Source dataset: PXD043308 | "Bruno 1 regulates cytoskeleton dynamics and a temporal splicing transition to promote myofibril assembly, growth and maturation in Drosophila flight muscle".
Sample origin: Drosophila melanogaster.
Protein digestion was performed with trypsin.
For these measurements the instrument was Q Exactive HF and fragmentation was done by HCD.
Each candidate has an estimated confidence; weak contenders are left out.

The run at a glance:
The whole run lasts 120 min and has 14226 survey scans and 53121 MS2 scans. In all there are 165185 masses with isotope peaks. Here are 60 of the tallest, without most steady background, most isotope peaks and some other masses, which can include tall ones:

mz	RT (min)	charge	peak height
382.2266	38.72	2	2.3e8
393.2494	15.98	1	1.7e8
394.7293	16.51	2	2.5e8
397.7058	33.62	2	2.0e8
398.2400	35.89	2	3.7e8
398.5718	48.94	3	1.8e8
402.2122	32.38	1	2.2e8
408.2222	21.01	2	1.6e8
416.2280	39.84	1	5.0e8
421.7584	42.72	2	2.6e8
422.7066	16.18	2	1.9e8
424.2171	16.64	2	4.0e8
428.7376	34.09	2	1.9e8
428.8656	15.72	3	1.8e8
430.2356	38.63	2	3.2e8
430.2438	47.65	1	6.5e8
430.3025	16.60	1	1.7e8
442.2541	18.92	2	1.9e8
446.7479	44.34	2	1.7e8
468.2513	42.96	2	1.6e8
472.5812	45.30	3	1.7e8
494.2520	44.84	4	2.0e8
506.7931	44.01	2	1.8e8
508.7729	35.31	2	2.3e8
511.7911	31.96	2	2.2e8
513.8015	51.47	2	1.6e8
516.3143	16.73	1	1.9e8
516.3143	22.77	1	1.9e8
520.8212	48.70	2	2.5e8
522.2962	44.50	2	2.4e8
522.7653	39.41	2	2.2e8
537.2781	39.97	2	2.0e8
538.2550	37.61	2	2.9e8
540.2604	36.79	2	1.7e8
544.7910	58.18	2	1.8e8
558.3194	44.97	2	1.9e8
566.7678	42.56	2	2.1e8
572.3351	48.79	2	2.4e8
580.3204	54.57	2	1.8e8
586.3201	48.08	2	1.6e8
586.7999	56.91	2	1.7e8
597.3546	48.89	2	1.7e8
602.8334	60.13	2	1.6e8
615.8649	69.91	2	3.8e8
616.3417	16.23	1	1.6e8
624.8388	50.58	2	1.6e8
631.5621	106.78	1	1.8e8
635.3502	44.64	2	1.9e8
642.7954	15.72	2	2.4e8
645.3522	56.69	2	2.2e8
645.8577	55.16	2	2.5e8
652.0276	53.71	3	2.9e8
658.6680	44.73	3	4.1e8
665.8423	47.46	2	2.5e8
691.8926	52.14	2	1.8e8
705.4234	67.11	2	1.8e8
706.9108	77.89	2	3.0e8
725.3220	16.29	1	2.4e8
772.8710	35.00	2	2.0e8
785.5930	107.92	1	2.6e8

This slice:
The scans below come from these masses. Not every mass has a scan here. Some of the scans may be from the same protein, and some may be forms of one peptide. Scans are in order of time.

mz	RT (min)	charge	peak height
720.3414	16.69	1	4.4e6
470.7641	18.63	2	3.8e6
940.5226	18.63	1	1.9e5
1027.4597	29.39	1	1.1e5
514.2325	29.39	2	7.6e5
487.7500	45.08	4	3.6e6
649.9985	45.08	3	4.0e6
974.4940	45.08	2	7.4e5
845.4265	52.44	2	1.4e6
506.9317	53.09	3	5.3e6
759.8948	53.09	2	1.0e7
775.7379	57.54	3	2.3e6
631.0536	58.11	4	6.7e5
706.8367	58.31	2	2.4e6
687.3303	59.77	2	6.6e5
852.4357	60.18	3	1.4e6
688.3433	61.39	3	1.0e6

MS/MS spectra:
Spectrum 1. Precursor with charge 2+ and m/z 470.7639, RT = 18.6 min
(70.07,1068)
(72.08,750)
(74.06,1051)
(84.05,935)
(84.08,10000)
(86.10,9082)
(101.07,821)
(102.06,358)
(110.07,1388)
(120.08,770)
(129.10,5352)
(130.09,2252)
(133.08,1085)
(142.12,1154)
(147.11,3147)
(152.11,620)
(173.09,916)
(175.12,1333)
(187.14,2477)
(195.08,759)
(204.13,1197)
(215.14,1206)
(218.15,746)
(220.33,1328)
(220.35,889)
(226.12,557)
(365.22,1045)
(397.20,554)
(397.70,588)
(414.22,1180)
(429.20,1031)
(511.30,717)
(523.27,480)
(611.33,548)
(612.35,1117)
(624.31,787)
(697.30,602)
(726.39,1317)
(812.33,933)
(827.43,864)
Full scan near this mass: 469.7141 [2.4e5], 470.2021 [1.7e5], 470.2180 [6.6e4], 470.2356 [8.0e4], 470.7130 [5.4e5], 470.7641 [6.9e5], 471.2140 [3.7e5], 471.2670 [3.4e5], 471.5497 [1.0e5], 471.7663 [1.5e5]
Annotation: 147.11 (y1 +K), 204.13 (y2 +G), 511.30 (y4 +H(cam)L), 612.35 (y5 +T), 726.39 (y6 +N), 827.43 (y7 +T), 414.22 (y7++), 215.14 (b2 +LT), 624.31 (b5 +NTH(cam)), 129.10 (y1-H2O), 130.09 (y1-NH3), 187.14 (a2), 74.06 (Imm-T), 84.08 (Imm-K-NH3), 86.10 (Imm-L/I), 110.07 (Imm-H)
First choice: LTNTH(cam)LGK
Posterior probability: 0.90
Protein: Myosin heavy chain, muscle (Mhc, P05661)

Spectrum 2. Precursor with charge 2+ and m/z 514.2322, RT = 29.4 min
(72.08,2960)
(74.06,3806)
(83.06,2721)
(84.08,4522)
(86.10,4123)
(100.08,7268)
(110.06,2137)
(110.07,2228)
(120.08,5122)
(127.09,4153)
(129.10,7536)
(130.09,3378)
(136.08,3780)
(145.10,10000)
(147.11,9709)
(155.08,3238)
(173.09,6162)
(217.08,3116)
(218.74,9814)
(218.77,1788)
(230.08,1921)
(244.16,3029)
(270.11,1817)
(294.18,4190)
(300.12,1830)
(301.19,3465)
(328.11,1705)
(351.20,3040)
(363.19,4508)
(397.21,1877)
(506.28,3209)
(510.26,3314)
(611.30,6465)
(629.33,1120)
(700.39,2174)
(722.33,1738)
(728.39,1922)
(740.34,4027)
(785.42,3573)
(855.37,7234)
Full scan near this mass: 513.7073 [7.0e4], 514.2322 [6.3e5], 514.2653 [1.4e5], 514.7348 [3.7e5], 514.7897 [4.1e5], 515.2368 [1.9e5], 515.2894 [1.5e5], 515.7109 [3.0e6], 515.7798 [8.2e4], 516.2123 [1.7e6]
Annotation: 147.11 (y1 +K), 363.19 (y3 +SE), 510.26 (y4 +F), 611.30 (y5 +T), 740.34 (y6 +Q(deam)), 855.37 (y7 +D), 173.09 (b2 +AT), 129.10 (y1-H2O), 130.09 (y1-NH3), 722.33 (y6-H2O), 155.08 (b2-H2O), 270.11 (b3-H2O), 145.10 (a2), 217.08 (TD internal), 74.06 (Imm-T), 84.08 (Imm-K-NH3), 120.08 (Imm-F)
First choice: ATDQ(deam)TFSEK
Posterior probability: 0.99
Protein: Myosin heavy chain, muscle (Mhc, P05661)

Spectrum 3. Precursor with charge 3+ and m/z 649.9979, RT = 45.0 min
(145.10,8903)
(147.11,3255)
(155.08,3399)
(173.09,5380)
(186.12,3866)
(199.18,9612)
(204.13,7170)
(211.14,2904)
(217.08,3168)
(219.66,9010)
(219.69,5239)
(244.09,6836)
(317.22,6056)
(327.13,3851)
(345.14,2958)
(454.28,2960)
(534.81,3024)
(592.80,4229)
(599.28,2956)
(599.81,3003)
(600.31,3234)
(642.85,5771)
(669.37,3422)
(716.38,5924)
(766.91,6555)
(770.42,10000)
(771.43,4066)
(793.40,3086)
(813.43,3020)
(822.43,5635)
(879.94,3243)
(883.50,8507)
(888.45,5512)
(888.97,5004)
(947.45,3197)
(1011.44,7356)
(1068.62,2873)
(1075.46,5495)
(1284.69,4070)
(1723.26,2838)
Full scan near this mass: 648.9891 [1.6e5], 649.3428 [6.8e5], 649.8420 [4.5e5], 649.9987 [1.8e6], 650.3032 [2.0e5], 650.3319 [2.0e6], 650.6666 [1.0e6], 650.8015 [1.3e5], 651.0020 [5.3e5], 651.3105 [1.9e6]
Annotation: 147.11 (y1 +K), 204.13 (y2 +G), 317.22 (y3 +L), 454.28 (y4 +H), 669.37 (y6 +NT), 770.42 (y7 +T), 883.50 (y8 +L), 1068.62 (y9 +K(cam)), 534.81 (y9++), 1284.69 (y11 +SE), 642.85 (y11++), 716.38 (y12++ +F), 766.91 (y13++ +T), 888.45 (y15++ +DQ), 173.09 (b2 +AT), 186.12 (y2-H2O), 822.43 (y14-NH3++), 879.94 (y15-NH3++), 155.08 (b2-H2O), 145.10 (a2), 217.08 (TD internal), 244.09 (DQ internal), 327.13 (TDQ-H2O internal), 345.14 (TDQ internal)
First choice: ATDQTFSEK(cam)LTNTHLGK
Posterior probability: 0.90
Protein: Myosin heavy chain, muscle (Mhc, P05661)

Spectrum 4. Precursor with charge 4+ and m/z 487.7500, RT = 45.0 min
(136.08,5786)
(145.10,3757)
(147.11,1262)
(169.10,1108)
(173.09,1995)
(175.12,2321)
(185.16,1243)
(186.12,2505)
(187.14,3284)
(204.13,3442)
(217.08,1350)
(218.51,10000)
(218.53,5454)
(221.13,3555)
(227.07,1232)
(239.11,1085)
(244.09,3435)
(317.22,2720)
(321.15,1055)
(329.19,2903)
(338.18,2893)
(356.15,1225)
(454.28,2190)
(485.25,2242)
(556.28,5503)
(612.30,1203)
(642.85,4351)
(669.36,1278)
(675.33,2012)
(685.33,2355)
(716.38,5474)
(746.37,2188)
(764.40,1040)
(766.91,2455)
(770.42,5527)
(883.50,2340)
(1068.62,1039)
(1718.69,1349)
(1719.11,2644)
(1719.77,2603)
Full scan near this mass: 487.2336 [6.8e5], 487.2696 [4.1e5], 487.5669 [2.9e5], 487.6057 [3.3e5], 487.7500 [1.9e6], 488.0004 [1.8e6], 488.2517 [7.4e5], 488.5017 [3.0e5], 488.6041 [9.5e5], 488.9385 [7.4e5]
Same neutral mass as scan 3, at another charge and at about the same time. Recurring here: scan 3's y4, y6, y7, y8, y9, y11++, y12++ and y13++.
Annotation: 147.11 (y1 +K), 204.13 (y2 +G), 317.22 (y3 +L), 454.28 (y4 +H), 669.36 (y6 +NT), 770.42 (y7 +T), 883.50 (y8 +L), 1068.62 (y9 +K(cam)), 642.85 (y11++ +SE), 716.38 (y12++ +F), 766.91 (y13++ +T), 173.09 (b2 +AT), 186.12 (y2-H2O), 145.10 (a2)
First choice: ATDQTFSEK(cam)LTNTHLGK
Posterior probability: 0.85
Protein: Myosin heavy chain, muscle (Mhc, P05661)

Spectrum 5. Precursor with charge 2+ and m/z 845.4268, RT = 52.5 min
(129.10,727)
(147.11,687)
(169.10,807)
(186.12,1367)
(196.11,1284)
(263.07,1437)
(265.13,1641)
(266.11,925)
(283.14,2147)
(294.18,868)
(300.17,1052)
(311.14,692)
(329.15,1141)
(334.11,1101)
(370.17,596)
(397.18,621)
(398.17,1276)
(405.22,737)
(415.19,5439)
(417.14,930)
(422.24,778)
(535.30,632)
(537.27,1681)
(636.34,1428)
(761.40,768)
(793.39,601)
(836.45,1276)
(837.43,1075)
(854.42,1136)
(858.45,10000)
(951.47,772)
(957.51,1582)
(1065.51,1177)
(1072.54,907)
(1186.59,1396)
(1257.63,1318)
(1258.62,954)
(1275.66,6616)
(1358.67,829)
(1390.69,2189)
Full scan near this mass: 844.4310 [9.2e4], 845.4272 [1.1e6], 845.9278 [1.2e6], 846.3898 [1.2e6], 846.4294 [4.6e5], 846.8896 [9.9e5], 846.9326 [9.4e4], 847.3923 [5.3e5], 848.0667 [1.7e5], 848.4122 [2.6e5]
Annotation: 147.11 (y1 +K), 294.18 (y2 +F), 422.24 (y3 +Q), 537.27 (y4 +D), 636.34 (y5 +V), 836.45 (y7 +TV), 951.47 (y8 +D), 1065.51 (y9 +N), 1275.66 (y11 +PL), 1390.69 (y12 +D), 300.17 (b2 +NK(cam)), 415.19 (b3 +D), 129.10 (y1-H2O), 405.22 (y3-NH3), 1258.62 (y11-NH3), 283.14 (b2-NH3), 397.18 (b3-H2O), 398.17 (b3-NH3)
First choice: NK(cam)DPLNDTVVDQFK
Posterior probability: 0.60
Alternative assignments: (cam)-NKDPLNDTVVDQFK (prob. 0.15)
The fragments leave the site open.
Protein: Myosin heavy chain, muscle (Mhc, P05661), if the peptide is right

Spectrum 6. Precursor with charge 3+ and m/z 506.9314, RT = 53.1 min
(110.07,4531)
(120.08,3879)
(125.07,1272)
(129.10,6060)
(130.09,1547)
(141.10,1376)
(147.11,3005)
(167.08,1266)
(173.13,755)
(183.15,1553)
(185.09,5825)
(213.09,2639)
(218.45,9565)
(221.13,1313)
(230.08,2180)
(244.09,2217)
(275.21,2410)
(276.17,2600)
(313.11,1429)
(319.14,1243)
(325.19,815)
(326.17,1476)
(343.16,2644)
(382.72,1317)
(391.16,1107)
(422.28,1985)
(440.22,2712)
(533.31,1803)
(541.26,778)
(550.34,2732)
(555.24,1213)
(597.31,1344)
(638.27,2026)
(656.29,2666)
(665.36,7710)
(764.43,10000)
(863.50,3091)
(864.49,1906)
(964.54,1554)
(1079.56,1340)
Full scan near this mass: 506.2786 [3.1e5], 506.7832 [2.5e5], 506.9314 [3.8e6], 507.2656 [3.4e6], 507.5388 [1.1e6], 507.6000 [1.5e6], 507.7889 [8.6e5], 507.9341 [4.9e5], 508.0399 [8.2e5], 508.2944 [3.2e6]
Annotation: 147.11 (y1 +K), 275.21 (y2 +K), 422.28 (y3 +F), 550.34 (y4 +Q), 665.36 (y5 +D), 764.43 (y6 +V), 382.72 (y6++), 863.50 (y7 +V), 964.54 (y8 +T), 1079.56 (y9 +D), 597.31 (y10++ +N), 213.09 (b2 +DP), 326.17 (b3 +L), 440.22 (b4 +N), 555.24 (b5 +D), 656.29 (b6 +T), 129.10 (y1-H2O), 130.09 (y1-NH3), 533.31 (y4-NH3), 638.27 (b6-H2O), 185.09 (a2), 230.08 (ND internal), 244.09 (DQ internal), 276.17 (FK internal), 325.19 (PLN internal), 343.16 (LND internal), 391.16 (DQF internal), 120.08 (Imm-F)
First choice: DPLNDTVVDQFKK
Posterior probability: 0.95
Protein: Myosin heavy chain, muscle (Mhc, P05661)

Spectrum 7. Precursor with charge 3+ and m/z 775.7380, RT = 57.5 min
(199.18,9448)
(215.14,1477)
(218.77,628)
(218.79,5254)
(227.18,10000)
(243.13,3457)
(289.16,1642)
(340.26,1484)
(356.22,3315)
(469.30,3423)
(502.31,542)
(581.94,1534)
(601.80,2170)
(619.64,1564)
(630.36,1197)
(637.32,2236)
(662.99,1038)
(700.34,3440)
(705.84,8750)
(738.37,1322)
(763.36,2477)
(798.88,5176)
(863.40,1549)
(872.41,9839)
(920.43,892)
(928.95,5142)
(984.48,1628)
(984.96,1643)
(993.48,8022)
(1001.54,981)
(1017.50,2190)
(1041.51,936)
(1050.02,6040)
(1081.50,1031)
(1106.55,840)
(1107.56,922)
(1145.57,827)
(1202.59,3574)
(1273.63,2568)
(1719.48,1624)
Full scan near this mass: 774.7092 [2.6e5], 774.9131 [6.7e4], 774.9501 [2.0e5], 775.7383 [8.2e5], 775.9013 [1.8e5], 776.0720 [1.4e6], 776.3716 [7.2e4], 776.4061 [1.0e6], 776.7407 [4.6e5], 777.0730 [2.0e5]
Annotation: 289.16 (y3 +GGR), 502.31 (y5 +AK(me)), 630.36 (y6 +Q), 1017.50 (y11), 1145.57 (y12 +Q), 1202.59 (y13 +G), 601.80 (y13++), 1273.63 (y14 +A), 637.32 (y14++), 705.84 (y15++ +H), 763.36 (y16++ +D), 798.88 (y17++ +A), 872.41 (y18++ +F), 928.95 (y19++ +I), 993.48 (y20++ +E), 1050.02 (y21++ +I), 1106.55 (y22++ +L), 227.18 (b2 +LL), 340.26 (b3 +I), 469.30 (b4 +E), 863.40 (y18-H2O++), 920.43 (y19-NH3++), 984.48 (y20-H2O++), 984.96 (y20-NH3++), 1041.51 (y21-NH3++), 199.18 (a2), 215.14 (IE-CO internal), 243.13 (IE internal), 356.22 (LIE internal)
First choice: LLIEIFADHAGQSGGGEQAK(me)GGR
Posterior probability: 0.85
Protein: Myosin heavy chain, muscle (Mhc, P05661)

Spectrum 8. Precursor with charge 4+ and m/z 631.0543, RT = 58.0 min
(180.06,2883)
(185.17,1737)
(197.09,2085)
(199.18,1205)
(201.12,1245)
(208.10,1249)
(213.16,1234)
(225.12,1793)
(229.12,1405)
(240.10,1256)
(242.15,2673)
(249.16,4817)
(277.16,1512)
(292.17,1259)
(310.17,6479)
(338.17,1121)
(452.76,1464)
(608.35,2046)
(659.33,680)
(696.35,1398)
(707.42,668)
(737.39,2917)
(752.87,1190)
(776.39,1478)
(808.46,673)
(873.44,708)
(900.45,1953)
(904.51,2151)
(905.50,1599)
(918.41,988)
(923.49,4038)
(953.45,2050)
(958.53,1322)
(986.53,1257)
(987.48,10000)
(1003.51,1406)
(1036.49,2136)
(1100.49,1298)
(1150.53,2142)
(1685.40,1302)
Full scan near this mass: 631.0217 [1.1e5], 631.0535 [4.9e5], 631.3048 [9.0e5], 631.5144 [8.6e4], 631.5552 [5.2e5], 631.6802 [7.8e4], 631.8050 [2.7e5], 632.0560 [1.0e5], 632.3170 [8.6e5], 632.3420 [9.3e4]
Annotation: 696.35 (y5), 953.45 (y7 +EQ), 1100.49 (y8 +M(ox)), 242.15 (b2 +LQ), 1036.49 (y8-CH4SO), 225.12 (b2-NH3)
First choice: LQQFFNHIM(ox)FVM(ox)EQEEYKK
Posterior probability: 0.60
Protein: Myosin heavy chain, muscle (Mhc, P05661), if the peptide is right

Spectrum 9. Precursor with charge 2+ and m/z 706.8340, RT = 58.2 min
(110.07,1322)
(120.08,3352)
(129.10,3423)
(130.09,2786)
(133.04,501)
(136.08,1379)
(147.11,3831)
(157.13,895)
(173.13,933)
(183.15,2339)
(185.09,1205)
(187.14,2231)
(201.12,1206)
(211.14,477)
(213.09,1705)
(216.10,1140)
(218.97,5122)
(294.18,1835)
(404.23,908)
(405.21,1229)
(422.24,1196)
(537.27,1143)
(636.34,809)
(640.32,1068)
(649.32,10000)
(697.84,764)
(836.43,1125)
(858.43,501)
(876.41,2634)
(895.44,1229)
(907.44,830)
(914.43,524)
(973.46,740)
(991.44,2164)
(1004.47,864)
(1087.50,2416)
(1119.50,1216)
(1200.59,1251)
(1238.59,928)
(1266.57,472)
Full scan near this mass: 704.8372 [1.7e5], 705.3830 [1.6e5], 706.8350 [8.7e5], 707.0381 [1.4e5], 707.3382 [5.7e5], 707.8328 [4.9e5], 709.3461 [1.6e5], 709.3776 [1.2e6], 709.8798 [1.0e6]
Against scan 6, the neutral mass is about 106.12 Da lighter. The peaks in common include that scan's b2 and y1. Moved by the same mass: that scan's y9 to 973.46 (y8 here).
Annotation: 147.11 (y1 +K), 294.18 (y2 +F), 422.24 (y3 +Q), 537.27 (y4 +D), 636.34 (y5 +V), 973.46 (y8 +D(na)TV), 1087.50 (y9 +N), 1200.59 (y10 +L), 649.32 (y11++ +P), 213.09 (b2 +DP), 876.41 (b8), 991.44 (b9 +D), 1119.50 (b10 +Q), 1266.57 (b11 +F), 129.10 (y1-H2O), 130.09 (y1-NH3), 404.23 (y3-H2O), 405.21 (y3-NH3), 640.32 (y11-H2O++), 185.09 (a2), 173.13 (TV-CO internal), 183.15 (PL-CO internal), 201.12 (TV internal), 211.14 (PL internal), 120.08 (Imm-F)
First choice: DPLNDTVVDQFK + a sodium ion in place of a proton (+21.982 Da) (site open)
Posterior probability: 0.90
Protein: Myosin heavy chain, muscle (Mhc, P05661)

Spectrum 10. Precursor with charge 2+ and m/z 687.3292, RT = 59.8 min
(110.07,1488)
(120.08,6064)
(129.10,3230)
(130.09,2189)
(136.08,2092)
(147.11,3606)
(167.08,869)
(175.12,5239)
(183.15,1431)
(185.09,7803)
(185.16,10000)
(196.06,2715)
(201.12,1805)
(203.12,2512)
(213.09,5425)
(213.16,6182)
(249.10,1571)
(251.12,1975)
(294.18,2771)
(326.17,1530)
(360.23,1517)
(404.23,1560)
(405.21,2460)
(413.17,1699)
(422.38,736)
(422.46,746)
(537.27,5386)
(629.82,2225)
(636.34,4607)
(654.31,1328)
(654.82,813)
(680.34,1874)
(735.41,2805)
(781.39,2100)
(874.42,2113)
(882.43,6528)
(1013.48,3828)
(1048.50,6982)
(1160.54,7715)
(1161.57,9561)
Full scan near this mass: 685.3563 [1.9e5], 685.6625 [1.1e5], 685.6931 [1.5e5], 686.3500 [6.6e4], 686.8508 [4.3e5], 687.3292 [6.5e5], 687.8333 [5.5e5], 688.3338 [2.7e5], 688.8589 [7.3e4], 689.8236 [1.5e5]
Annotation: 147.11 (y1 +K), 294.18 (y2 +F), 537.27 (y4 +DQ), 636.34 (y5 +V), 735.41 (y6 +V), 1048.50 (y9 +N(-nh3)DT), 629.82 (y11++ +PL), 213.09 (b2 +DP), 326.17 (b3 +L), 129.10 (y1-H2O), 130.09 (y1-NH3), 404.23 (y3-H2O), 405.21 (y3-NH3), 185.09 (a2), 201.12 (TV internal), 413.17 (N(-nh3)DTV internal), 120.08 (Imm-F)
First choice: DPLN(-nh3)DTVVDQFK
Posterior probability: 0.40
Protein: Myosin heavy chain, muscle (Mhc, P05661), if the peptide is right

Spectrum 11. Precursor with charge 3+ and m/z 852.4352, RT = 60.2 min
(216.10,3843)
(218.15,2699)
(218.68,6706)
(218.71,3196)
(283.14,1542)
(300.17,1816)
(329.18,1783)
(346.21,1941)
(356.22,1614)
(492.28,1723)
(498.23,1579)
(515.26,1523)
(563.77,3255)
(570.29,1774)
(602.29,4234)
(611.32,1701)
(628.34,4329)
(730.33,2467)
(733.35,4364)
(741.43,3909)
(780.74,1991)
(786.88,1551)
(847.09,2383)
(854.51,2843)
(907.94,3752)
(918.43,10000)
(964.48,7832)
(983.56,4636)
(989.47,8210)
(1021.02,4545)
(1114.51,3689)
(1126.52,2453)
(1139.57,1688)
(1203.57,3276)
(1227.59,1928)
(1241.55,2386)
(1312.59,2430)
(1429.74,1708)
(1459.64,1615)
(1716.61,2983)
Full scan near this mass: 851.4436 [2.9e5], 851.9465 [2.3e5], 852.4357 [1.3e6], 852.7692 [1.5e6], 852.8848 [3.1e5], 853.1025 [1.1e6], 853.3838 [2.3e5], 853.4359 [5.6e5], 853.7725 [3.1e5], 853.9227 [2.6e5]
Annotation: 218.15 (y2 +AK), 346.21 (y3 +Q), 733.35 (y8), 918.43 (y10 +GQ), 989.47 (y11 +A), 1126.52 (y12 +H), 563.77 (y12++), 1241.55 (y13 +D), 1312.59 (y14 +A), 1459.64 (y15 +F), 730.33 (y15++), 786.88 (y16++ +I), 907.94 (y18++ +IE), 964.48 (y19++ +L), 1021.02 (y20++ +L), 780.74 (y22+++ +NK(cam)), 216.10 (b2 +SQ), 515.26 (b4 +NK(cam)), 628.34 (b5 +L), 741.43 (b6 +L), 854.51 (b7 +I), 983.56 (b8 +E), 492.28 (b8++), 329.18 (y3-NH3), 498.23 (b4-NH3), 611.32 (b5-NH3), 300.17 (NK(cam) internal), 356.22 (LIE internal)
First choice: SQNK(cam)LLIEIFADHAGQSGGGEQAK
Posterior probability: 0.70
Protein: Myosin heavy chain, muscle (Mhc, P05661), if the peptide is right

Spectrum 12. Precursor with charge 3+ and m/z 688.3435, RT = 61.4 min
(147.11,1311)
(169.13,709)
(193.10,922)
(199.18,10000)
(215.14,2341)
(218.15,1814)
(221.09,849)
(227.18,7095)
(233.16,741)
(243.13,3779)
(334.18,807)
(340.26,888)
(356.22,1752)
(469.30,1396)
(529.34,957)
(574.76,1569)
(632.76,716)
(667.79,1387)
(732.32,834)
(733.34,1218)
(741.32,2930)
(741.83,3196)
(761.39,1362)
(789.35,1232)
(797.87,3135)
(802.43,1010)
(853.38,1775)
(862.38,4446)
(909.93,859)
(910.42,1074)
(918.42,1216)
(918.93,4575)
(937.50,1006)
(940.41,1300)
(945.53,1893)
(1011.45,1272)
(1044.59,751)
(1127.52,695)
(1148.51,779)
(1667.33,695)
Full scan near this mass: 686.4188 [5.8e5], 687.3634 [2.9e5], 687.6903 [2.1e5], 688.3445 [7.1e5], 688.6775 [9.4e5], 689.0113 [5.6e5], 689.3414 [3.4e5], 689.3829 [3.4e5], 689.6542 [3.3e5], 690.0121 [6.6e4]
Annotation: none
First choice: unknown

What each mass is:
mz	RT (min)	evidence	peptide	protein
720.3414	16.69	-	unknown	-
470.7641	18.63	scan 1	LTNTH(cam)LGK	Mhc
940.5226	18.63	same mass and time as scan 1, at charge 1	LTNTH(cam)LGK	Mhc
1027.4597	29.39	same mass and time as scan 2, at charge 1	ATDQ(deam)TFSEK	Mhc
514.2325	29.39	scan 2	ATDQ(deam)TFSEK	Mhc
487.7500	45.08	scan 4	ATDQTFSEK(cam)LTNTHLGK	Mhc
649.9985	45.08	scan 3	ATDQTFSEK(cam)LTNTHLGK	Mhc
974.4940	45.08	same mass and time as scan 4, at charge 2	ATDQTFSEK(cam)LTNTHLGK	Mhc
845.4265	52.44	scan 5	NK(cam)DPLNDTVVDQFK (uncertain)	Mhc, if the peptide is right
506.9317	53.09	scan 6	DPLNDTVVDQFKK	Mhc
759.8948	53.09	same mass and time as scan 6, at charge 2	DPLNDTVVDQFKK	Mhc
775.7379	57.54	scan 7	LLIEIFADHAGQSGGGEQAK(me)GGR	Mhc
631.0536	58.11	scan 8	LQQFFNHIM(ox)FVM(ox)EQEEYKK (uncertain)	Mhc, if the peptide is right
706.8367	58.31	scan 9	DPLNDTVVDQFK with a sodium ion in place of a proton (+21.982 Da); the site is not settled	Mhc
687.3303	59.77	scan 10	DPLN(-nh3)DTVVDQFK (only a guess)	Mhc, if the peptide is right
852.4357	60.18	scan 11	SQNK(cam)LLIEIFADHAGQSGGGEQAK (uncertain)	Mhc, if the peptide is right
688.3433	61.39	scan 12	unknown	-

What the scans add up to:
- Scans 1, 2, 3, 4, 6, 7 and 9: 6 peptides of Myosin heavy chain, muscle (Mhc, P05661). These scans cover residues 542-558, 599-611 and 616-638 of its 1962 residues. Scans 5, 8, 10 and 11 may belong here too.